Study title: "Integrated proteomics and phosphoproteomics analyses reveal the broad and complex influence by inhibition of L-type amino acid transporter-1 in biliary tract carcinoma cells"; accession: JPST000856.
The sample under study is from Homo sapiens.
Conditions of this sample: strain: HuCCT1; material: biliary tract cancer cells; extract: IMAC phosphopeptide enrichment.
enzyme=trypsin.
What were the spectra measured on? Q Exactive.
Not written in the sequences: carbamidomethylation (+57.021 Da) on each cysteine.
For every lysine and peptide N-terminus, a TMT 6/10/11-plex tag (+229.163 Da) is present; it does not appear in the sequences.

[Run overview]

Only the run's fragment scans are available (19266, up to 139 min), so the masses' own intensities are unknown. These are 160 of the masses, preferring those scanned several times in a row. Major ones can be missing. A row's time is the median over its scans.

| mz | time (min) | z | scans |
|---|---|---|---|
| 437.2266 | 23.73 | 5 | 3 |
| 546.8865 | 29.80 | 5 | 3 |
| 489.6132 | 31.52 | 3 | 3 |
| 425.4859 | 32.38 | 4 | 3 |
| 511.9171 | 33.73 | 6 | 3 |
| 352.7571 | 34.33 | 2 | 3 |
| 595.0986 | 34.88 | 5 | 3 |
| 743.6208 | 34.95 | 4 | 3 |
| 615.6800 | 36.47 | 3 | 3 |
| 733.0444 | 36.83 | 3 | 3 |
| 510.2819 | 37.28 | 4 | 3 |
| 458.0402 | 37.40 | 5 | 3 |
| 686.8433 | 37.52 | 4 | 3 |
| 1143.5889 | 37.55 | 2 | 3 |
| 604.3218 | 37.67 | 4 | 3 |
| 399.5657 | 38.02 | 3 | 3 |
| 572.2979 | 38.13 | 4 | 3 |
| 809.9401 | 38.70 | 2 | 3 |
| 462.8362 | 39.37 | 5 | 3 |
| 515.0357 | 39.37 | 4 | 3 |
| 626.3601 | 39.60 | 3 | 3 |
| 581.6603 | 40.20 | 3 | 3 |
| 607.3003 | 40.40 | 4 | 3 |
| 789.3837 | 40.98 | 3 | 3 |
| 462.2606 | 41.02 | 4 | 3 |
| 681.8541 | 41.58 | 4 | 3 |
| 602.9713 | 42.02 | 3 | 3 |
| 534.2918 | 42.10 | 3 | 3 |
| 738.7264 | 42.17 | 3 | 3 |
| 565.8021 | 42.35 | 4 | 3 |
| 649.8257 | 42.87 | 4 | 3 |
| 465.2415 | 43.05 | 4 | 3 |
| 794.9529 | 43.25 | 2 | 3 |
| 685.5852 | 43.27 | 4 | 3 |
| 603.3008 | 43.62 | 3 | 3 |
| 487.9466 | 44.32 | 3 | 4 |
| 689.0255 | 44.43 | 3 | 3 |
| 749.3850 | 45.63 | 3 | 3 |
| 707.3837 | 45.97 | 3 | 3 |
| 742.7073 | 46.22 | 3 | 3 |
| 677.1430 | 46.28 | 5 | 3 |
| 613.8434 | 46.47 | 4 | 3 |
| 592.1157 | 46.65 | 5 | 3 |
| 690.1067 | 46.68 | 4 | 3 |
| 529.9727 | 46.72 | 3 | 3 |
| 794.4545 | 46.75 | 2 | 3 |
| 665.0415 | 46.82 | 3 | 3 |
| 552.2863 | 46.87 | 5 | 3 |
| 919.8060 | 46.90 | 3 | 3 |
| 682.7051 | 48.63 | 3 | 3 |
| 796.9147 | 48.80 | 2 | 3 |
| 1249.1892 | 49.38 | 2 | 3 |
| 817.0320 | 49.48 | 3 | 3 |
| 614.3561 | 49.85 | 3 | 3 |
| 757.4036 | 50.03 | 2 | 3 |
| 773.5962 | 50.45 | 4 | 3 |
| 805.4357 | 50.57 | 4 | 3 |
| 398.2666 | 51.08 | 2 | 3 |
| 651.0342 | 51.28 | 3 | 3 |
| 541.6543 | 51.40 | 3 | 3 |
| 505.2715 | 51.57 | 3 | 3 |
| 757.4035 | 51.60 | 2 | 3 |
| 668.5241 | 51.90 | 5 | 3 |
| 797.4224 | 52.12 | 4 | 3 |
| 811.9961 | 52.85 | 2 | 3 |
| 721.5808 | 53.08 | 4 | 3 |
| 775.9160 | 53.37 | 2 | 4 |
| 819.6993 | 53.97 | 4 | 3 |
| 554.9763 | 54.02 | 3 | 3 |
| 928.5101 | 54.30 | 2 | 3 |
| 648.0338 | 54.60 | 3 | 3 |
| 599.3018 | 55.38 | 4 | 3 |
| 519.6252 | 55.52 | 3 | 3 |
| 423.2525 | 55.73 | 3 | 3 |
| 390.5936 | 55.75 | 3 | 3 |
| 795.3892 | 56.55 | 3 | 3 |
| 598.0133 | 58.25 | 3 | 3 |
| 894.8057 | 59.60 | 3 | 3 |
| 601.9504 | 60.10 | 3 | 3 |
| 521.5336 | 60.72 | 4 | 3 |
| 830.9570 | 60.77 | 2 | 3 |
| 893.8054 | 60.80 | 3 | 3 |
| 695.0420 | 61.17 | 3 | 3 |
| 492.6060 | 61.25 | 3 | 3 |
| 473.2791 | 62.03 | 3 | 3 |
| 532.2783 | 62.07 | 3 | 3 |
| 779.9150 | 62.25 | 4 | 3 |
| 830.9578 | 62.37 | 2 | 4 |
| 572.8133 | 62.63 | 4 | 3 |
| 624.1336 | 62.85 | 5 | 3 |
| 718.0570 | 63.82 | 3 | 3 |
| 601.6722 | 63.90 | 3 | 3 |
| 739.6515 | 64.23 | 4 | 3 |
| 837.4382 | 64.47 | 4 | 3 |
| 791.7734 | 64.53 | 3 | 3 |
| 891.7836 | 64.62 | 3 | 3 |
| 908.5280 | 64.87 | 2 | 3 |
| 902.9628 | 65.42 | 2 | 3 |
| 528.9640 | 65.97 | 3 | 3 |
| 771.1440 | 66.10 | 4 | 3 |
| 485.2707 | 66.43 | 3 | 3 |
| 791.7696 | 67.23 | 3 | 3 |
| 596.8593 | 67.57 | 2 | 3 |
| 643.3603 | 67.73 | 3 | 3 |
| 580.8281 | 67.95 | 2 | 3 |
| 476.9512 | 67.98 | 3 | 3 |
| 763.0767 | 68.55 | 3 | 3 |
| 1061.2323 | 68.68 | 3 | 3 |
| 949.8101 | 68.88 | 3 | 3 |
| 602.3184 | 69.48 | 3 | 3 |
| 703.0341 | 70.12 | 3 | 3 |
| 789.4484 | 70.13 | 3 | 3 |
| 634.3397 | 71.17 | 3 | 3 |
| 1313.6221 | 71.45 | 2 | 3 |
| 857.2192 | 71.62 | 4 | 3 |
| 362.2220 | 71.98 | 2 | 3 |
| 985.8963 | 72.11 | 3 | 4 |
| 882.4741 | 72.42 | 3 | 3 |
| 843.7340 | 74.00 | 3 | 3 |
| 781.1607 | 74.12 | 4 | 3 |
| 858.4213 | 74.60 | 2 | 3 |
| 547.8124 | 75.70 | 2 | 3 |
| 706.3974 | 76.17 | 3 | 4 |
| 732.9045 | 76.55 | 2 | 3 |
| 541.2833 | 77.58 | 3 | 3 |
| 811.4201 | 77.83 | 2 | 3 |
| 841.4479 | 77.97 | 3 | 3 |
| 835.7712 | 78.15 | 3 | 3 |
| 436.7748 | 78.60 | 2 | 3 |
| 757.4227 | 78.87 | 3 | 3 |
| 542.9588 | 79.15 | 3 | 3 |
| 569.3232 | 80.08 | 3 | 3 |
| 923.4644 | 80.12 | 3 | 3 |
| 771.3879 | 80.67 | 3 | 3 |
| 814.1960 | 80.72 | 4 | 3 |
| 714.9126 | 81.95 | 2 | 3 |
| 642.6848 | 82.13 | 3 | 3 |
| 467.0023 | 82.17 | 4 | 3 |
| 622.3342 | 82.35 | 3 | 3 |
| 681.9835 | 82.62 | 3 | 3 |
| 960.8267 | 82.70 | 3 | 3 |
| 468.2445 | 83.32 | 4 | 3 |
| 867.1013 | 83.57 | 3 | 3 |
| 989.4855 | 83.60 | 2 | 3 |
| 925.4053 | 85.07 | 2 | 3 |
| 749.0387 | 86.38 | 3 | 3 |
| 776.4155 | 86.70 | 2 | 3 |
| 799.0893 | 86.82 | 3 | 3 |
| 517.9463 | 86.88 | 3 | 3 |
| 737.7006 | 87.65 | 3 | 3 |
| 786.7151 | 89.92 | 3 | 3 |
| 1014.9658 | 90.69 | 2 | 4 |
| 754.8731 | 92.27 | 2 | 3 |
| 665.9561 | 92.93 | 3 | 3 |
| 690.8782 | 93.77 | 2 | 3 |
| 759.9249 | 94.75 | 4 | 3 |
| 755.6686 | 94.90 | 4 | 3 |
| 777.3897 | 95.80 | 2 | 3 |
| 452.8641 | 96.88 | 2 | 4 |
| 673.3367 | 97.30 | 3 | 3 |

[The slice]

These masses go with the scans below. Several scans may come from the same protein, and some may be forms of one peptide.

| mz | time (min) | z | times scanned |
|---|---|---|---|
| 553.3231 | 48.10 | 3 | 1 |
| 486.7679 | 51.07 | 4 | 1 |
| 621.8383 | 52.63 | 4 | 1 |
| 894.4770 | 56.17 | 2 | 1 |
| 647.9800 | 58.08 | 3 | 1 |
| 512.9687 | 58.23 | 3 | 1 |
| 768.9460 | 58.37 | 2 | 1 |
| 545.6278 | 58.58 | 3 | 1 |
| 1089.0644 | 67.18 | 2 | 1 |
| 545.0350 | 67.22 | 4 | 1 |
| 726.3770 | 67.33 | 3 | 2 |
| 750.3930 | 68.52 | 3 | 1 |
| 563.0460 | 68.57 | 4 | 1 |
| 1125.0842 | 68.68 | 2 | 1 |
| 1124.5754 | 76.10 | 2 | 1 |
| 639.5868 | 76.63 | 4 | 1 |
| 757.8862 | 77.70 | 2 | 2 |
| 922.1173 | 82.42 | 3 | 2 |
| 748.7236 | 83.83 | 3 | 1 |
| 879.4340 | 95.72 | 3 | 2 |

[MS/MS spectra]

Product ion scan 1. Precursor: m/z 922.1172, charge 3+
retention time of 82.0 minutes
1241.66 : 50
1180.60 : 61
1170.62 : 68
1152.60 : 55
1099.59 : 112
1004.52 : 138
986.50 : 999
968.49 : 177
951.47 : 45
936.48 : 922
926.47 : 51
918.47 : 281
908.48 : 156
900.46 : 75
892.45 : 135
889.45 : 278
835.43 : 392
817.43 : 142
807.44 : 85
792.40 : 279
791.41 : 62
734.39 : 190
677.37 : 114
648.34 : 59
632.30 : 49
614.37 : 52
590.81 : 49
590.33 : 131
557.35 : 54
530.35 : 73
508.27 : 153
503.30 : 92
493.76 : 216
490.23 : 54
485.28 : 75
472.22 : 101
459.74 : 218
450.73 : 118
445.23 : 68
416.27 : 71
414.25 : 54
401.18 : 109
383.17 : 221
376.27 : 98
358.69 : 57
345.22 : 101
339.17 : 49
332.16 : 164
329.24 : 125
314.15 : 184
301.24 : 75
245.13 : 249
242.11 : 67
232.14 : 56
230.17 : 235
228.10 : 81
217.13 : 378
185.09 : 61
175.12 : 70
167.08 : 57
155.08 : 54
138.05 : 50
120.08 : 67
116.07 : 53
Fragment matches:
ion	m/z
y1 +R	175.12
y2 +G	232.14
y3 +L	345.22
b1 +V	329.24
b2 +S	416.27
b3 +S	503.30
b4 +S	590.33
b5 +S	677.37
b6 +G	734.39
b7 +T	835.43
b8 +T	936.48
b10 +PF	1180.60
y4-98	414.25
y6-98	648.34
y8-98	792.40
y9-98^2+	445.23
y10-98	986.50
y10-98^2+	493.76
y11-98	1099.59
y12-98	1170.62
y13-98	1241.66
b7-18	817.43
b8-18	918.47
a1	301.24
a7	807.44
a8	908.48
a10	1152.60
prec-98^3+	889.45
int. PG	155.08
int. PF-28	217.13
int. PGS	242.11
int. PF	245.13
int. PFS-18	314.15
int. PFS	332.16
int. PPGS	339.17
int. PFSSA	490.23
immonium F	120.08
cleaved tag	230.17
Best match: VSSSSGTTPFSSAAALPPGSYAS(ph)LGR
Assignment confidence: very strong, 99%
Protein: CLIP-associating protein 1 (CLASP1, Q7Z460)

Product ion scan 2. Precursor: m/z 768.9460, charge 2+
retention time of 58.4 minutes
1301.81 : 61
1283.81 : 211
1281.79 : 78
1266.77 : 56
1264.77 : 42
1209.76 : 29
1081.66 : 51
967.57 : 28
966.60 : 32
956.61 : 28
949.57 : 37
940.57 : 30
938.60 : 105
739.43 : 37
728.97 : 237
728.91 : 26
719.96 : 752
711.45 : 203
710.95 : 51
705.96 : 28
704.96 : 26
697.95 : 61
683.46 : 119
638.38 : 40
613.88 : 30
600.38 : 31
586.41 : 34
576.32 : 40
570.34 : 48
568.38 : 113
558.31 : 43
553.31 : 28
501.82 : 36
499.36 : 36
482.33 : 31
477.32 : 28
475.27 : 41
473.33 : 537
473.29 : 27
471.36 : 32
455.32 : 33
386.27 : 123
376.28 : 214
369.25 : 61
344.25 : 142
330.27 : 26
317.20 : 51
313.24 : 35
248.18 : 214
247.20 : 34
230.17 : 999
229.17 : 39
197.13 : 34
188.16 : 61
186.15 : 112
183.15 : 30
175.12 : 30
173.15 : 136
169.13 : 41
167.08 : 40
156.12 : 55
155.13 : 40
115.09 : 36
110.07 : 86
Fragment matches:
ion	m/z
y1 +K	376.28
y2 +P	473.33
y3 +L	586.41
y4 +P	683.46
y8^2+	576.32
b1 +R	386.27
b2 +L	499.36
y2-18	455.32
y7-98	940.57
b2-17	482.33
b3-98	568.38
b7-98	966.60
a2	471.36
prec-98^2+	719.96
cleaved tag	230.17
Best match: RLS(ph)STPLPK
Assignment confidence: weak, 40%
Runners-up: RLSST(ph)PLPK - very weak, 35%; RLSS(ph)TPLPK - very weak, 25%
Protein: Centriole and centriolar satellite protein OFD1 (OFD1, O75665)

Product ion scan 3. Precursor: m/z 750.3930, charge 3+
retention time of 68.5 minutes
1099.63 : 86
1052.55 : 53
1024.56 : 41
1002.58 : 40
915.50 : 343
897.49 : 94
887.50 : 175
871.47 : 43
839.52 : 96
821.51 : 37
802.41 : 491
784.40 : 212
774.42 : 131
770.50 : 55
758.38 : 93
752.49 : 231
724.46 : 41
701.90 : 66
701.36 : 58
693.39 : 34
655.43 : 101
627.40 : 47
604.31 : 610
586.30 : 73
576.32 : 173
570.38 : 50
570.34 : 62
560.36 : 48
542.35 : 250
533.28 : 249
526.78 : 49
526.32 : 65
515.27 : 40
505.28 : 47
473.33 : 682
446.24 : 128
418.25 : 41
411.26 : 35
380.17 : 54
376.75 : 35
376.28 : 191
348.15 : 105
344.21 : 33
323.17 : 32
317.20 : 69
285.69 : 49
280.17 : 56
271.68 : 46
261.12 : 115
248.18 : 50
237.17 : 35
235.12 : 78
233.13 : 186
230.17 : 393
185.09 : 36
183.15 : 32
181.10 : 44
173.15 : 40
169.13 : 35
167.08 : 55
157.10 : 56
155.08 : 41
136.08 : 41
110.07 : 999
Fragment matches:
ion	m/z
y1 +K	376.28
y2 +P	473.33
y2^2+	237.17
b1 +S	317.20
b2 +E	446.24
b3 +S	533.28
b4 +A	604.31
b5 +P	701.36
b6 +T	802.41
b7 +L	915.50
b8 +H	1052.55
b8^2+	526.78
y3-98	542.35
y3-98^2+	271.68
y4-98	655.43
y5-98	752.49
y5-98^2+	376.75
y6-98	839.52
y7-98	1002.58
y8-98	1099.63
b3-18	515.27
b4-18	586.30
b6-18	784.40
b7-18	897.49
a2	418.25
a3	505.28
a4	576.32
a6	774.42
a7	887.50
a8	1024.56
int. SP-28	157.10
int. SP-18	167.08
int. SP	185.09
int. PY-28	233.13
int. HP	235.12
int. PY	261.12
int. PYS	348.15
immonium H	110.07
immonium Y	136.08
cleaved tag	230.17
Best match: SESAPTLHPYSPLS(ph)PK
Assignment confidence: strong, 95%
Runners-up: SESAPTLHPYS(ph)PLSPK - very weak, 5%
Protein: RelA-associated inhibitor (PPP1R13L, Q8WUF5)

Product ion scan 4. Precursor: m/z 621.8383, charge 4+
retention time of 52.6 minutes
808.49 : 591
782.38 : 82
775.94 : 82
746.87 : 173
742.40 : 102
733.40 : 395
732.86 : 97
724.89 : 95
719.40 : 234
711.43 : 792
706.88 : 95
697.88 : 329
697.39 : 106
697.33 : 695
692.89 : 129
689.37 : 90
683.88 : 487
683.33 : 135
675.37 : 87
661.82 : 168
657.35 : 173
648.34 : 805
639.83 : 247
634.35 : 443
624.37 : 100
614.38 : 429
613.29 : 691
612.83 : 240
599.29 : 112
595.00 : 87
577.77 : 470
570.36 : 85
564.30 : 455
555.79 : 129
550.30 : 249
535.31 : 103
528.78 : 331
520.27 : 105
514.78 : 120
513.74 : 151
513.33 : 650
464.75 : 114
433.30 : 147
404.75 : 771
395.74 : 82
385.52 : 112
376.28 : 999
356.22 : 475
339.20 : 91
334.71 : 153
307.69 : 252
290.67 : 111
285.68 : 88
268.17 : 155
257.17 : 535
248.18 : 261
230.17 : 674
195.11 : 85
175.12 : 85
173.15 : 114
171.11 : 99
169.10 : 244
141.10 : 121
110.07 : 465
Fragment matches:
ion	m/z
y1 +K	376.28
y2 +H	513.33
y2^2+	257.17
y3 +T	614.38
y3^2+	307.69
y4 +P	711.43
y4^2+	356.22
y5 +P	808.49
y5^2+	404.75
b6^2+	513.74
b7^2+ +Q	577.77
b7^3+	385.52
b8^2+ +A	613.29
b9^2+ +P	661.82
b10^2+ +A	697.33
b11^2+ +V	746.87
b12^2+ +A	782.38
y5-18^2+	395.74
b4-98^2+	334.71
b6-98^2+	464.75
b7-98^2+	528.78
b8-98^2+	564.30
b9-98^2+	612.83
b10-98^2+	648.34
b11-98^2+	697.88
b12-98^2+	733.40
int. AP-28	141.10
int. AP	169.10
int. AV	171.11
int. PP	195.11
int. PAV	268.17
int. APAV	339.20
immonium H	110.07
cleaved tag	230.17
Best match: RRGS(ph)MEQAPAVALPPTHK
Assignment confidence: very strong, 99%
Protein: RelA-associated inhibitor (PPP1R13L, Q8WUF5)

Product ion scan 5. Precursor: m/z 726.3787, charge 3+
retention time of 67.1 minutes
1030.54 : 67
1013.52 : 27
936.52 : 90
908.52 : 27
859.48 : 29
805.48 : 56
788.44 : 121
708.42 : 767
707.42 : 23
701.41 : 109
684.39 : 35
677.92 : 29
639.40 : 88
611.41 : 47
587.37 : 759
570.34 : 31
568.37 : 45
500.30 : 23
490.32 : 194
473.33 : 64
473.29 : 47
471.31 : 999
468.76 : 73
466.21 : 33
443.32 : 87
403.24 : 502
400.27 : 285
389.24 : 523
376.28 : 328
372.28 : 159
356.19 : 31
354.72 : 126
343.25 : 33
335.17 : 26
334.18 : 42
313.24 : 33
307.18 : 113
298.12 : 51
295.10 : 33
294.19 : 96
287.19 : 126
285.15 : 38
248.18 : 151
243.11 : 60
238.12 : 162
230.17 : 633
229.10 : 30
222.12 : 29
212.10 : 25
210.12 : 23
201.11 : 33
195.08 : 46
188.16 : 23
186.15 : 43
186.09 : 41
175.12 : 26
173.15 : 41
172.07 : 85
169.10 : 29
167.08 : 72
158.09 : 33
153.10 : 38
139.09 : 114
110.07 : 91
Fragment matches:
ion	m/z
y1 +K	376.28
y2 +N	490.32
y3 +P	587.37
y3^2+	294.19
y4 +N	701.41
y5 +S	788.44
y6 +A	859.48
y8 +GN	1030.54
b1 +G	287.19
b2 +I	400.27
b3 +A	471.31
b4 +P	568.37
b5 +A	639.40
y2-17	473.29
y3-17	570.34
y4-17	684.39
y8-17	1013.52
b6-98	708.42
b7-98	805.48
b8-98	936.52
a2	372.28
a3	443.32
a5	611.41
int. NA-28	158.09
int. AP	169.10
int. GN	172.07
int. NA	186.09
int. PM-28	201.11
int. NP	212.10
int. PM	229.10
int. GNA	243.11
int. LGN	285.15
int. LGNA	356.19
cleaved tag	230.17
Best match: GIAPAS(ph)PMLGNASNPNK
Assignment confidence: very strong, 99%
Protein: MAP/microtubule affinity-regulating kinase 3 (MARK3, P27448)

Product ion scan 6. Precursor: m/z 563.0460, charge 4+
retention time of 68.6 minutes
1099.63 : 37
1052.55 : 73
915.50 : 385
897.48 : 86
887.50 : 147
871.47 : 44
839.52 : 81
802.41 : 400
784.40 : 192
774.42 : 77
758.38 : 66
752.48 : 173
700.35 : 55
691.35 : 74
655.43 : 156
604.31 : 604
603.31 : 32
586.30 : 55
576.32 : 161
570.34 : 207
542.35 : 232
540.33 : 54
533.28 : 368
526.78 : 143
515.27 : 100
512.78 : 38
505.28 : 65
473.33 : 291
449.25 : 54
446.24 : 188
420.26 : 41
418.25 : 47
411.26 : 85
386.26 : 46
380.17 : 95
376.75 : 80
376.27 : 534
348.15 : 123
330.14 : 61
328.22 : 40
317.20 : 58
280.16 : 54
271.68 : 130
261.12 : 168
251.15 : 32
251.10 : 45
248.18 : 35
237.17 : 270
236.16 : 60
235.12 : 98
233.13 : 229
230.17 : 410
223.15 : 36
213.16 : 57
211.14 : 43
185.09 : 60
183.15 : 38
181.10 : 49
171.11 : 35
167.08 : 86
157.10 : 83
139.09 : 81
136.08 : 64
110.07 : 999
The same neutral mass as scan 3, in a different charge state and at about the same time. The peaks in common include scan 3's b4, b6, b7, b8, b8^2+, y1, y2 and y2^2+.
Fragment matches:
ion	m/z
y1 +K	376.27
y2 +P	473.33
y2^2+	237.17
b1 +S	317.20
b2 +E	446.24
b3 +S	533.28
b4 +A	604.31
b6 +PT	802.41
b7 +L	915.50
b8 +H	1052.55
b8^2+	526.78
b11^2+ +PYS	700.35
y3-98	542.35
y3-98^2+	271.68
y4-98	655.43
y4-98^2+	328.22
y5-98	752.48
y5-98^2+	376.75
y6-98	839.52
y6-98^2+	420.26
y8-98	1099.63
b3-18	515.27
b4-18	586.30
b6-18	784.40
b7-18	897.48
b11-18^2+	691.35
a2	418.25
a3	505.28
a4	576.32
a6	774.42
a7	887.50
int. SP-28	157.10
int. SP-18	167.08
int. PL-28	183.15
int. SP	185.09
int. PL	211.14
int. LH-28	223.15
int. PY-28	233.13
int. HP	235.12
int. YS	251.10
int. LH	251.15
int. PY	261.12
int. PYS-18	330.14
int. PYS	348.15
int. PTLH	449.25
immonium H	110.07
immonium Y	136.08
cleaved tag	230.17
Best match: SESAPTLHPYSPLS(ph)PK
Assignment confidence: very strong, 99%
Protein: RelA-associated inhibitor (PPP1R13L, Q8WUF5)

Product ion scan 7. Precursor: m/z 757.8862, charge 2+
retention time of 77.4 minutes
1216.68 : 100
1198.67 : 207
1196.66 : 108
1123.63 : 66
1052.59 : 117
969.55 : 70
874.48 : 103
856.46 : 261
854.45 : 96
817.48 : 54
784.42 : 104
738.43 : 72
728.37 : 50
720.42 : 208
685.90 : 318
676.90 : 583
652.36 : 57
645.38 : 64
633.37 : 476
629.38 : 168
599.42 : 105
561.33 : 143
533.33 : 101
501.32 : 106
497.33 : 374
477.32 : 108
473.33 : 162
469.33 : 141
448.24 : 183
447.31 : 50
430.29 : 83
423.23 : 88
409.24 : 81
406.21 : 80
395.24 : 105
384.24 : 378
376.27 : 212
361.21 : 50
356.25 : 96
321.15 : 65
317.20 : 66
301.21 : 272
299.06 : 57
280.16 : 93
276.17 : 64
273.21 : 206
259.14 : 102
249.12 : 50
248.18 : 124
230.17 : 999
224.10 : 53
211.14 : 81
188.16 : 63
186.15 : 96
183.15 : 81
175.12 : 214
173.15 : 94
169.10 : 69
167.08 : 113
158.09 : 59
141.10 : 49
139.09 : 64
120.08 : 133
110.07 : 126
Fragment matches:
ion	m/z
y1 +R	175.12
y2 +T	276.17
y3 +F	423.23
y5 +PL	633.37
b1 +A	301.21
b2 +M(ox)	448.24
b3 +L	561.33
y1-17	158.09
y2-17	259.14
y3-17	406.21
y8-98	856.46
y9-98	969.55
b2-64	384.24
b3-64	497.33
b6-98	784.42
a1	273.21
a3	533.33
immonium F	120.08
cleaved tag	230.17
Best match: AM(ox)LPGS(ph)PLFTR
Assignment confidence: very strong, 99%
Protein: RelA-associated inhibitor (PPP1R13L, Q8WUF5)

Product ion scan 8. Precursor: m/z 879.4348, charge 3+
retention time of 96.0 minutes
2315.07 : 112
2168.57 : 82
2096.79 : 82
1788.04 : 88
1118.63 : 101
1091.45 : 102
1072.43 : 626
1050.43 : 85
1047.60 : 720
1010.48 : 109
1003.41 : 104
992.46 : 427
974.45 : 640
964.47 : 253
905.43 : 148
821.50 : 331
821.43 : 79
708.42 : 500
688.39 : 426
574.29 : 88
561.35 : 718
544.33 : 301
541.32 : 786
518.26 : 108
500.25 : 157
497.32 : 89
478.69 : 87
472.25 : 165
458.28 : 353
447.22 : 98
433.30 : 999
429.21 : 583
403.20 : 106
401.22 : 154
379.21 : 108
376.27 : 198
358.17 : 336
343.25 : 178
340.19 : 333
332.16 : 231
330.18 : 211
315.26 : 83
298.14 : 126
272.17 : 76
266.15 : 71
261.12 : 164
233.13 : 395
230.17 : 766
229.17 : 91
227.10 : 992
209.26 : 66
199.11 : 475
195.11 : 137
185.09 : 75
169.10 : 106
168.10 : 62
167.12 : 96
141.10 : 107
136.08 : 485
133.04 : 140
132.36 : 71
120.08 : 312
Fragment matches:
ion	m/z
y1 +K	376.27
y2 +G	433.30
y3 +Q	561.35
y4 +F	708.42
y5 +L	821.50
y7 +PE	1047.60
y8 +A	1118.63
b1 +L	343.25
b2 +D	458.28
b6	1003.41
y3-17	544.33
b3-98	541.32
b4-98	688.39
b6-98	905.43
b7-98	992.46
b7-18	1072.43
a1	315.26
int. AP-28	141.10
int. PP-28	167.12
int. AP	169.10
int. SP	185.09
int. PP	195.11
int. PE-28	199.11
int. PE	227.10
int. PY-28	233.13
int. PY	261.12
int. APE	298.14
int. PYA	332.16
int. PEL	340.19
int. PPY	358.17
int. PYAA	403.20
int. PPYA	429.21
int. PPYAA	500.25
int. ELFQ	518.26
immonium F	120.08
immonium C(cam)	133.04
immonium Y	136.08
cleaved tag	230.17
Best match: LDT(ph)FCGSPPYAAPELFQGK
Assignment confidence: very strong, 99%
Protein: MAP/microtubule affinity-regulating kinase 3 (MARK3, P27448) (or a close relative)

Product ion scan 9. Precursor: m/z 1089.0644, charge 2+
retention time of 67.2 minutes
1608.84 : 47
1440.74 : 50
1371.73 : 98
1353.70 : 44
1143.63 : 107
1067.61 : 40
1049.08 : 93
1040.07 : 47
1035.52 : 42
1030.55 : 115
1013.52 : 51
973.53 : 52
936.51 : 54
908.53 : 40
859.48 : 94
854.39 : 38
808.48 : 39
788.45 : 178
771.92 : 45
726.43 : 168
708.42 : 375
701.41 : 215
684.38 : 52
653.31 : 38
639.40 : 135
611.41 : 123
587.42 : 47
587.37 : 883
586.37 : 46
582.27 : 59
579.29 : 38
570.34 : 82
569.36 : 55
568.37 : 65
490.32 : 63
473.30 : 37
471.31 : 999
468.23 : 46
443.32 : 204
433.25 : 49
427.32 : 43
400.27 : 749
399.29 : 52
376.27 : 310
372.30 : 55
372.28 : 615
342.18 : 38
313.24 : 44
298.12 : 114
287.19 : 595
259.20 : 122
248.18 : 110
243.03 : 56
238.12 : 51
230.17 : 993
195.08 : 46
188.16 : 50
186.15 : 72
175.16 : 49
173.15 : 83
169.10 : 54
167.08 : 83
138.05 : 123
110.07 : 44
Same neutral mass as scan 5, at another charge and at about the same time. The peaks in common include scan 5's b5, y1, y2, y3, y4, y5, y6 and y8.
Fragment matches:
ion	m/z
y1 +K	376.27
y2 +N	490.32
y3 +P	587.37
y4 +N	701.41
y5 +S	788.45
y6 +A	859.48
y7 +N	973.53
y8 +G	1030.55
y9 +L	1143.63
y11 +PM	1371.73
b1 +G	287.19
b2 +I	400.27
b3 +A	471.31
b4 +P	568.37
b5 +A	639.40
y2-17	473.30
y3-18	569.36
y3-17	570.34
y4-17	684.38
y8-17	1013.52
y11-18	1353.70
y12-98	1440.74
y14-98	1608.84
b6-98	708.42
b8-98	936.51
a1	259.20
a2	372.28
a3	443.32
a5	611.41
prec-98^2+	1040.07
int. AP	169.10
int. PML	342.18
cleaved tag	230.17
Best match: GIAPAS(ph)PMLGNASNPNK
Assignment confidence: very strong, 99%
Protein: MAP/microtubule affinity-regulating kinase 3 (MARK3, P27448)

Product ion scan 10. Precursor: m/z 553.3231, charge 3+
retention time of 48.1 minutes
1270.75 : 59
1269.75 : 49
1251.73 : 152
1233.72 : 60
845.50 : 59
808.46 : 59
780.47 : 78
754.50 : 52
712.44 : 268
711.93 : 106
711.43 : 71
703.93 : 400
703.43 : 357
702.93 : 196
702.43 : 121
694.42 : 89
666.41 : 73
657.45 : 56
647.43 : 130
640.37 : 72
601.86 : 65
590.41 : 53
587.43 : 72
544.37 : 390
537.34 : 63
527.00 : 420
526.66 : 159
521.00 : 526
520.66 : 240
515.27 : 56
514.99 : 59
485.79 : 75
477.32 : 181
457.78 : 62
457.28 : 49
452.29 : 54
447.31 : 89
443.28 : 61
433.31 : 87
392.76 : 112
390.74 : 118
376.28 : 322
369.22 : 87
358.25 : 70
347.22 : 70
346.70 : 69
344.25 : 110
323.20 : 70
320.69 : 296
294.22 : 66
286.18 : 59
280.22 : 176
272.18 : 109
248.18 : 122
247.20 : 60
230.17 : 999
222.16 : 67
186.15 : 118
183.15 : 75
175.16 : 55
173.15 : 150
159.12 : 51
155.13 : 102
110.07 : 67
Fragment matches:
ion	m/z
y1 +K	376.28
y2 +T	477.32
y3 +L	590.41
y4 +G	647.43
b1 +K	587.43
b1^2+	294.22
b2^2+ +Q	358.25
y6-98	845.50
b3-98^2+	392.76
b4-98^2+	457.28
b5-98^2+	485.79
prec-98^3+	520.66
cleaved tag	230.17
Best match: KQS(ph)EGLTK
Assignment confidence: strong, 90%
Protein: B-cell receptor-associated protein 31 (BCAP31, P51572)

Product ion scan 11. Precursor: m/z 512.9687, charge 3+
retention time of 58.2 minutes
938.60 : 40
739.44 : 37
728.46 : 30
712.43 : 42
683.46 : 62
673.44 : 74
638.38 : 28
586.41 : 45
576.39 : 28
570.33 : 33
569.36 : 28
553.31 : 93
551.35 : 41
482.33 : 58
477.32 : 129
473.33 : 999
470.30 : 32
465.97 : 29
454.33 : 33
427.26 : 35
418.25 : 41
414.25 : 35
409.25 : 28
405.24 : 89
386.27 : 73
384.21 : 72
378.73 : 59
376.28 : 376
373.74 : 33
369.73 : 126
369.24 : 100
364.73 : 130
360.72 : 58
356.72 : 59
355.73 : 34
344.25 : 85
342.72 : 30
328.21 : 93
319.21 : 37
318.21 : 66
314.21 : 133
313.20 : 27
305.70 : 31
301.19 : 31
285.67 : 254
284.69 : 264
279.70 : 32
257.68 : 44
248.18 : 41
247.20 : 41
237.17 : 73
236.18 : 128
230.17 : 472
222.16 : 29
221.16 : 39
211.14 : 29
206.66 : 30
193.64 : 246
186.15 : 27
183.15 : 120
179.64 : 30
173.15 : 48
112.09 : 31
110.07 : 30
Fragment matches:
ion	m/z
y1 +K	376.28
y2 +P	473.33
y2^2+	237.17
y3 +L	586.41
y4 +P	683.46
b1 +R	386.27
b1^2+	193.64
b2-17	482.33
b3-98^2+	284.69
b4-98^2+	328.21
b5-98^2+	378.73
b6-98^2+	427.26
int. PL-28	183.15
int. PL	211.14
int. TPLP	409.25
immonium R-17	112.09
cleaved tag	230.17
Best match: RLS(ph)STPLPK
Assignment confidence: strong, 90%
Runners-up: RLSS(ph)TPLPK - very weak, 10%
Protein: Centriole and centriolar satellite protein OFD1 (OFD1, O75665)

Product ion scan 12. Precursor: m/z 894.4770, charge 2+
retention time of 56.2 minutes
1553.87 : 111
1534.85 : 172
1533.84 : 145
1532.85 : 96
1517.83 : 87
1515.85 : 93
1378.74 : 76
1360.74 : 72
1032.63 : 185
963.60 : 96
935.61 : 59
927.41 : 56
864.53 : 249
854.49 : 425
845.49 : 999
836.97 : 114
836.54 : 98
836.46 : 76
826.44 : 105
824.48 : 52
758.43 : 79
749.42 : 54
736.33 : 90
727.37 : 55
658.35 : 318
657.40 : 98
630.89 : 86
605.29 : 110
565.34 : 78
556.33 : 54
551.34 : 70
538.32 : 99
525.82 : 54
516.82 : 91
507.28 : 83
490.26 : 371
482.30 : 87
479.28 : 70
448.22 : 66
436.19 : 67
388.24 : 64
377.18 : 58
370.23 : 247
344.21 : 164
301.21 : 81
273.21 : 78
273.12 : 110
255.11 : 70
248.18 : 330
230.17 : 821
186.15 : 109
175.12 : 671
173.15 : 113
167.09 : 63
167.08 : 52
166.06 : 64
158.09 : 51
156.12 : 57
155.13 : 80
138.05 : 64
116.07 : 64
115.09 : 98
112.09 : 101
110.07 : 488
Fragment matches:
ion	m/z
y1 +R	175.12
y3 +SD	377.18
y4 +A	448.22
y6 +PL	658.35
b1 +N	344.21
b2 +Y	507.28
b3 +K	864.53
b4 +V	963.60
y1-17	158.09
y2-17	273.12
y7-98	727.37
y8-98	826.44
b5-98	1032.63
b5-98^2+	516.82
b6-98^2+	565.34
b8-98^2+	657.40
b10-98	1515.85
b10-98^2+	758.43
a2	479.28
a3	836.54
a4	935.61
prec-98^2+	845.49
immonium R-17	112.09
cleaved tag	230.17
Best match: NYKVS(ph)PLASDR
Assignment confidence: very strong, 99%
Protein: RelA-associated inhibitor (PPP1R13L, Q8WUF5)

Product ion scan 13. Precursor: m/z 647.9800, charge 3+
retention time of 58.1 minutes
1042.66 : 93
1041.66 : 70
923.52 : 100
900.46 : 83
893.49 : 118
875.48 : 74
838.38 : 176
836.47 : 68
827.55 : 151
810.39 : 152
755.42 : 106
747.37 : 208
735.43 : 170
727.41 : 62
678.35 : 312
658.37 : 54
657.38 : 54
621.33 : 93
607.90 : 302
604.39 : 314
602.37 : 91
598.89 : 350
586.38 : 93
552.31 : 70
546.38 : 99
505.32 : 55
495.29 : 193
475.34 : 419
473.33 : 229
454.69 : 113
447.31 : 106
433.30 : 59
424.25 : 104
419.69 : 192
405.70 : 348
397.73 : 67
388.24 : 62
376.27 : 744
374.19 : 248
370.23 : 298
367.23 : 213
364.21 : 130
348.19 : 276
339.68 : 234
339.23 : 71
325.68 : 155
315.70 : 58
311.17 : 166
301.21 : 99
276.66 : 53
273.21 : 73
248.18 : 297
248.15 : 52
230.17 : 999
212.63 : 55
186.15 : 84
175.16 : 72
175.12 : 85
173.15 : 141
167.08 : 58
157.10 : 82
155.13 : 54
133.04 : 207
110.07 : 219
Fragment matches:
ion	m/z
y1 +K	376.27
y2 +V	475.34
y3 +E	604.39
y4 +M	735.43
y5 +T	836.47
y6 +G	893.49
b1 +H	367.23
b2 +G	424.25
b2^2+	212.63
b3 +A	495.29
b3^2+	248.15
b4 +G	552.31
b4^2+	276.66
y3-18	586.38
y6-18	875.48
b5-98	621.33
b5-98^2+	311.17
b6-98	678.35
b6-98^2+	339.68
b7-98	838.38
b7-98^2+	419.69
a1	339.23
immonium H	110.07
immonium C(cam)	133.04
cleaved tag	230.17
Best match: HGAGS(ph)GCLGTMEVK
Assignment confidence: very strong, 99%
Protein: Partitioning defective 6 homolog beta (PARD6B, Q9BYG5)

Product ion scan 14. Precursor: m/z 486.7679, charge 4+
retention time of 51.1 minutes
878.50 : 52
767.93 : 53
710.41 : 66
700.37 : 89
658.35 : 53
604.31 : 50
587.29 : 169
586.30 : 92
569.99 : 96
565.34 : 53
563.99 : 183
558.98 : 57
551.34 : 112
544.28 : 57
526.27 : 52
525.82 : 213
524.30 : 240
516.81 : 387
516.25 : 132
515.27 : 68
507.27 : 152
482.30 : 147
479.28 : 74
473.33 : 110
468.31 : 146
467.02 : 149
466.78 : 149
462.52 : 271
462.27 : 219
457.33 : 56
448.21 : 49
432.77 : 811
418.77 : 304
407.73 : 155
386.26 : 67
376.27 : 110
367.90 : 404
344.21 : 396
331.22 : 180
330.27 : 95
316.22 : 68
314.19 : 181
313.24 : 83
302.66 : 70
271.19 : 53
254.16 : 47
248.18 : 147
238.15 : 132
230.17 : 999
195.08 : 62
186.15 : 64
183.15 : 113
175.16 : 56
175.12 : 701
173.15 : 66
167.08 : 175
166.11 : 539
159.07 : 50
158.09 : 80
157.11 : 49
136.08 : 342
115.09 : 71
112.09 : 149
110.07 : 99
Compared with scan 12, the neutral mass is about 156.10 Da heavier. The peaks in common include that scan's b1, b2 and y1. Shifted by that mass: that scan's y4 to 604.31 (y5 here).
Fragment matches:
ion	m/z
y1 +R	175.12
y2 +R	331.22
y2^2+	166.11
y5 +ASD	604.31
y5^2+	302.66
y7^2+ +PL	407.73
b1 +N	344.21
b2 +Y	507.27
b3^2+ +K	432.77
b4^2+ +V	482.30
y1-18	157.11
y1-17	158.09
y2-17	314.19
y4-18	515.27
y4-17	516.25
y5-18	586.30
y5-17	587.29
y6-17	700.37
b5-98^2+	516.81
b6-98^2+	565.34
a1	316.22
a2	479.28
prec-98^4+	462.27
int. KV	457.33
immonium R-17	112.09
immonium Y	136.08
cleaved tag	230.17
prec-98^4+ M+1	462.52
Best match: NYKVS(ph)PLASDRR
Assignment confidence: very strong, 99%
Protein: RelA-associated inhibitor (PPP1R13L, Q8WUF5)

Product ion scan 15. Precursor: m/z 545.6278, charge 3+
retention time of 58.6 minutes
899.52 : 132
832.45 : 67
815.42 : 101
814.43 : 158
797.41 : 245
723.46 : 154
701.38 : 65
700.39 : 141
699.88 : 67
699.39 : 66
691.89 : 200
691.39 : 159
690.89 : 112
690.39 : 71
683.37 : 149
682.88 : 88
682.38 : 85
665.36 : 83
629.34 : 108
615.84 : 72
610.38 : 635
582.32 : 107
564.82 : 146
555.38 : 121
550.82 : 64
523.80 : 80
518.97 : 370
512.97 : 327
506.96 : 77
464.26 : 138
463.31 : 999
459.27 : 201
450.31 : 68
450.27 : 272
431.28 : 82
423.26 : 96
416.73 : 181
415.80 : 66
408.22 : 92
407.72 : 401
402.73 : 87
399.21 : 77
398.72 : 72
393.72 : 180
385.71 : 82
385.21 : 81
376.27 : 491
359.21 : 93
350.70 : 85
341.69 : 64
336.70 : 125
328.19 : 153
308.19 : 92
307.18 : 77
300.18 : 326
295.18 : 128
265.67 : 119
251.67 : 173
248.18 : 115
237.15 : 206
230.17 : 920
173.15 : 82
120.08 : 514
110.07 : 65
Fragment matches:
ion	m/z
y1 +K	376.27
y2 +S	463.31
y3 +F	610.38
y4 +L	723.46
b2^2+ +SR	237.15
b3^2+ +G	265.67
b4-98^2+	300.18
b5-98	700.39
b5-98^2+	350.70
b6-98	814.43
b6-98^2+	407.72
b7-98^2+	464.26
prec-98^3+	512.97
immonium F	120.08
cleaved tag	230.17
Best match: SRGS(ph)TNLFSK
Assignment confidence: strong, 90%
Runners-up: SRGST(ph)NLFSK - very weak, 5%
Protein: MAP/microtubule affinity-regulating kinase 3 (MARK3, P27448)

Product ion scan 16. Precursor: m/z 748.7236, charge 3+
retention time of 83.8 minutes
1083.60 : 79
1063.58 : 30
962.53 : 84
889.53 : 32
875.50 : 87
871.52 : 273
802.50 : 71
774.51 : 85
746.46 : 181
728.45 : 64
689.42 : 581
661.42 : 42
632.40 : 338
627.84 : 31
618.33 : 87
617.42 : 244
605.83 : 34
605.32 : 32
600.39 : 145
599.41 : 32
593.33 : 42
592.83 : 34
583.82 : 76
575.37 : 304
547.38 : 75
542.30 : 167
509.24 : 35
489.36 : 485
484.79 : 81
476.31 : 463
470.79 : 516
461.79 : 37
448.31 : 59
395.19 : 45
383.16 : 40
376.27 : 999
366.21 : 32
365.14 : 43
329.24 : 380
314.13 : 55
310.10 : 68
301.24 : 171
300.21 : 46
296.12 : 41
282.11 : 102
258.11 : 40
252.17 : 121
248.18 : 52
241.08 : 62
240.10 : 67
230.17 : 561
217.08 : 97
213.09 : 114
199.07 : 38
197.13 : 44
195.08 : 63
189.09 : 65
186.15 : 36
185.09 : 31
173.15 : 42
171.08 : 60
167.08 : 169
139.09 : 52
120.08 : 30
Fragment matches:
ion	m/z
y1 +K	376.27
y2 +I	489.36
y3 +Q	617.42
y4 +E	746.46
y5 +E	875.50
y6 +S	962.53
y7 +T	1063.58
b1 +V	329.24
b2 +F	476.31
b3 +V	575.37
b4 +G	632.40
b5 +G	689.42
b6 +L	802.50
y3-18	599.41
y3-17	600.39
y4-18	728.45
b7-98	871.52
b9-98	1083.60
a1	301.24
a2	448.31
a3	547.38
a5	661.42
a6	774.51
int. TS-18	171.08
int. PD-28	185.09
int. TS	189.09
int. DT-18	199.07
int. PD	213.09
int. DT	217.08
int. EQ-18	240.10
int. EQ	258.11
int. PDT-18	296.12
int. PDT	314.13
immonium F	120.08
cleaved tag	230.17
Best match: VFVGGLS(ph)PDTSEEQIK
Assignment confidence: very strong, 99%
Protein: Heterogeneous nuclear ribonucleoprotein D-like (HNRNPDL, O14979)

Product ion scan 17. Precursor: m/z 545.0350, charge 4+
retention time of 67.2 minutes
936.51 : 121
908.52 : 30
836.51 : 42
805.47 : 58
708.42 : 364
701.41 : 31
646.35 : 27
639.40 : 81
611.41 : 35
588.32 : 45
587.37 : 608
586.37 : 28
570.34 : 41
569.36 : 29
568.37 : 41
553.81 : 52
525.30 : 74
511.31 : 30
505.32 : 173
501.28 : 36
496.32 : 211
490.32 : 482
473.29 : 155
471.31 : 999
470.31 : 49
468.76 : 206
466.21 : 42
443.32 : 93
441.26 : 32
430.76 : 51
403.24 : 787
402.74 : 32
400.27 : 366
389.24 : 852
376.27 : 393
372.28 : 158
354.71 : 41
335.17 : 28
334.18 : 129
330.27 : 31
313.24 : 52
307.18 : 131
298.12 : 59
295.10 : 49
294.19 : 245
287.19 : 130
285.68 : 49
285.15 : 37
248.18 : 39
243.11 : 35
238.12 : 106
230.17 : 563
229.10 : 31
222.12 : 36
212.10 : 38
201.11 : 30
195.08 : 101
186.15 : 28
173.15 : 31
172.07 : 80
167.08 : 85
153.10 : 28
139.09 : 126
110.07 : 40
The same neutral mass as scan 9, at another charge and at about the same time. The peaks in common include scan 9's b2, b3, b4, b5, y1, y2, y3 and y4.
Fragment matches:
ion	m/z
y1 +K	376.27
y2 +N	490.32
y3 +P	587.37
y3^2+	294.19
y4 +N	701.41
b1 +G	287.19
b2 +I	400.27
b3 +A	471.31
b4 +P	568.37
b5 +A	639.40
y2-17	473.29
y3-18	569.36
y3-17	570.34
y3-17^2+	285.68
b6-98	708.42
b7-98	805.47
b8-98	936.51
a2	372.28
a3	443.32
a5	611.41
int. GN	172.07
int. PM-28	201.11
int. NP	212.10
int. PM	229.10
int. GNA	243.11
int. LGN	285.15
cleaved tag	230.17
Best match: GIAPAS(ph)PMLGNASNPNK
Assignment confidence: very strong, 99%
Protein: MAP/microtubule affinity-regulating kinase 3 (MARK3, P27448)

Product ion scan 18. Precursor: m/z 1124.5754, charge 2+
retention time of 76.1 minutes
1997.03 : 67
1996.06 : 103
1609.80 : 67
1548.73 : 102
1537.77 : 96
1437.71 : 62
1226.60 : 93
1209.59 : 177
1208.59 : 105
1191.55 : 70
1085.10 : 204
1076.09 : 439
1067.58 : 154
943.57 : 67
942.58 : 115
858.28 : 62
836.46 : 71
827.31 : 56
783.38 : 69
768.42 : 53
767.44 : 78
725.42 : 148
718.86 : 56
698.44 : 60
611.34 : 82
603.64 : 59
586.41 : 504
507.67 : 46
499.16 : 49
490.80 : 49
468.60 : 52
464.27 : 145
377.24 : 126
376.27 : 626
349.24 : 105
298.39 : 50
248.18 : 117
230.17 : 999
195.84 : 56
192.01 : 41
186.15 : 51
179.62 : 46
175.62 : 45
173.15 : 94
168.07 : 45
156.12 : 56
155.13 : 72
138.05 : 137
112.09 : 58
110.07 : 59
Fragment matches:
ion	m/z
y1 +K	376.27
y3 +PI	586.41
y6 +LNE	942.58
b1 +F	377.24
b2 +S	464.27
b3 +F	611.34
b4 +R	767.44
b5-98	836.46
b8-98	1208.59
a1	349.24
immonium R-17	112.09
cleaved tag	230.17
Best match: FSFRS(ph)QEDLNEPIK
Assignment confidence: very strong, 99%
Protein: CLIP-associating protein 1 (CLASP1, Q7Z460)

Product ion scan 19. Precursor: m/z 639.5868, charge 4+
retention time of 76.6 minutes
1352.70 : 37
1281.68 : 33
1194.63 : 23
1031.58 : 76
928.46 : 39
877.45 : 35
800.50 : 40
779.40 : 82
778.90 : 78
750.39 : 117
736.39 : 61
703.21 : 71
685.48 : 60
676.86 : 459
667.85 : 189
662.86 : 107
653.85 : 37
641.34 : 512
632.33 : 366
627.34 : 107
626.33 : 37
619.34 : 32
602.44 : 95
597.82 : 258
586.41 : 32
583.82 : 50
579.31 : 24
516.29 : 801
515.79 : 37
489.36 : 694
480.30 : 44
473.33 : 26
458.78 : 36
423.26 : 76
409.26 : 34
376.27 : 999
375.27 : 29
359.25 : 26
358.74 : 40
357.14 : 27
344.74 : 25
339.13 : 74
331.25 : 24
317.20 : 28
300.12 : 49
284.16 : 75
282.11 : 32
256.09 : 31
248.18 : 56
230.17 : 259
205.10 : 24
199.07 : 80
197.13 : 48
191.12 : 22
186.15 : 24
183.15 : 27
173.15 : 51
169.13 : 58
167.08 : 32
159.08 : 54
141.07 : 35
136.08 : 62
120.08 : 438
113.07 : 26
Fragment matches:
ion	m/z
y1 +K	376.27
y2 +I	489.36
y3 +L	602.44
b2^2+ +KE	358.74
b3^2+ +E	423.26
b4^2+ +A	458.78
b5 +D	1031.58
b5^2+	516.29
b6 +Y	1194.63
b6^2+	597.82
b7 +S	1281.68
b7^2+	641.34
b8 +A	1352.70
b8^2+	676.86
b9^2+ +F	750.39
b10^2+ +G	778.90
y1-17	359.25
y4-98	685.48
y5-98	800.50
b7-18^2+	632.33
b8-18^2+	667.85
b13-98^2+	928.46
int. SA-18	141.07
int. SA	159.08
int. FG	205.10
immonium F	120.08
immonium Y	136.08
cleaved tag	230.17
b10^2+ M+1	779.40
Best match: KEEADYSAFGTDT(ph)LIK
Assignment confidence: strong, 90%
Runners-up: KEEADYSAFGT(ph)DTLIK - very weak, 10%
Protein: Partitioning defective 6 homolog beta (PARD6B, Q9BYG5)

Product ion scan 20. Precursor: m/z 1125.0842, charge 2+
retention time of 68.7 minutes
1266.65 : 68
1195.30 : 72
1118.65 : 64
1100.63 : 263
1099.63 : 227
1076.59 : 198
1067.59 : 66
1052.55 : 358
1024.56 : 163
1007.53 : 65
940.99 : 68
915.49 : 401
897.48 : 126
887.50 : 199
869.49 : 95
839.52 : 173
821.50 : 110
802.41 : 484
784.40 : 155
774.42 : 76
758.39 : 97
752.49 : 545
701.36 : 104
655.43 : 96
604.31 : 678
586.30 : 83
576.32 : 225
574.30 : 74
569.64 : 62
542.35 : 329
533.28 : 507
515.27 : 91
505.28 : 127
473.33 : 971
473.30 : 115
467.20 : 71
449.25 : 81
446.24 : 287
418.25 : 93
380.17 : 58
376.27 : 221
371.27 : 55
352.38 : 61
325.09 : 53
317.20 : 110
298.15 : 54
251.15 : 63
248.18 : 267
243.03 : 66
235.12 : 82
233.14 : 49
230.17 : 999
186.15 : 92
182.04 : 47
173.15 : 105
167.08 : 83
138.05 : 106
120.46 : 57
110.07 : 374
The same neutral mass as scan 6, at another charge and at about the same time. Shared peaks include scan 6's b2, b3, b4, b6, b7, b8, y1 and y2.
Fragment matches:
ion	m/z
y1 +K	376.27
y2 +P	473.33
b1 +S	317.20
b2 +E	446.24
b3 +S	533.28
b4 +A	604.31
b5 +P	701.36
b6 +T	802.41
b7 +L	915.49
b8 +H	1052.55
y3-98	542.35
y4-98	655.43
y5-98	752.49
y6-98	839.52
y8-98	1099.63
b3-18	515.27
b4-18	586.30
b6-18	784.40
b7-18	897.48
a2	418.25
a3	505.28
a4	576.32
a6	774.42
a7	887.50
a8	1024.56
int. HP	235.12
int. LH	251.15
int. PTLH	449.25
immonium H	110.07
cleaved tag	230.17
y8-98 M+1	1100.63
Best match: SESAPTLHPYSPLS(ph)PK
Assignment confidence: very strong, 99%
Protein: RelA-associated inhibitor (PPP1R13L, Q8WUF5)

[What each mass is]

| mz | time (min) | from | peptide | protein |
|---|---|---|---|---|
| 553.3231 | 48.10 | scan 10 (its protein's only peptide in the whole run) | KQS(ph)EGLTK | BCAP31 (rests on one peptide) |
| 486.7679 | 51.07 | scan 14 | NYKVS(ph)PLASDRR | PPP1R13L |
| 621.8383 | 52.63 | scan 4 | RRGS(ph)MEQAPAVALPPTHK | PPP1R13L |
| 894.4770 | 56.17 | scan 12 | NYKVS(ph)PLASDR | PPP1R13L |
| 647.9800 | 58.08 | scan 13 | HGAGS(ph)GCLGTMEVK | PARD6B |
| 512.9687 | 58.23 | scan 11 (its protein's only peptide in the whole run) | RLS(ph)STPLPK (site uncertain) | OFD1 (rests on one peptide) |
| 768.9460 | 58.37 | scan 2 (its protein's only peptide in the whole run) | RLS(ph)STPLPK (site uncertain) | OFD1 (rests on one peptide) |
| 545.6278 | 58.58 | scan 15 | SRGS(ph)TNLFSK (site uncertain) | MARK3 |
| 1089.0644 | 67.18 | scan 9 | GIAPAS(ph)PMLGNASNPNK | MARK3 |
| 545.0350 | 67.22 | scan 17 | GIAPAS(ph)PMLGNASNPNK | MARK3 |
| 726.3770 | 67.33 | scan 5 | GIAPAS(ph)PMLGNASNPNK | MARK3 |
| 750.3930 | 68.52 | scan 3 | SESAPTLHPYSPLS(ph)PK (site uncertain) | PPP1R13L |
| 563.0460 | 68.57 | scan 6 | SESAPTLHPYSPLS(ph)PK | PPP1R13L |
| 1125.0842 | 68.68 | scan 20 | SESAPTLHPYSPLS(ph)PK | PPP1R13L |
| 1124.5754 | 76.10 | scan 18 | FSFRS(ph)QEDLNEPIK | CLASP1 |
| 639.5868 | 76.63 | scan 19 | KEEADYSAFGTDT(ph)LIK (site uncertain) | PARD6B |
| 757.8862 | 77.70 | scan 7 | AM(ox)LPGS(ph)PLFTR | PPP1R13L |
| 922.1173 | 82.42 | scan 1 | VSSSSGTTPFSSAAALPPGSYAS(ph)LGR | CLASP1 |
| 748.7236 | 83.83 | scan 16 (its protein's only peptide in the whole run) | VFVGGLS(ph)PDTSEEQIK | HNRNPDL (rests on one peptide) |
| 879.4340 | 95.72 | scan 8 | LDT(ph)FCGSPPYAAPELFQGK | MARK3 (or a close relative) |

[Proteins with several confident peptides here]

- Scans 1 and 18: 2 peptides of CLIP-associating protein 1 (CLASP1, Q7Z460). These scans cover residues 614-639 and 1192-1205 of its 1538 residues.
- Scans 3, 4, 6, 7, 12, 14 and 20: 5 peptides of RelA-associated inhibitor (PPP1R13L, Q8WUF5). These scans cover residues 100-115, 312-323, 390-400 and 523-540 of its 828 residues.
- Scans 5, 8, 9, 15 and 17: 3 peptides of MAP/microtubule affinity-regulating kinase 3 (MARK3, P27448). These scans cover residues 209-227, 464-480 and 598-607 of its 753 residues. 1 of the peptides could also come from a close relative.
- Scans 13 and 19: 2 peptides of Partitioning defective 6 homolog beta (PARD6B, Q9BYG5). These scans cover residues 7-20 and 96-111 of its 372 residues.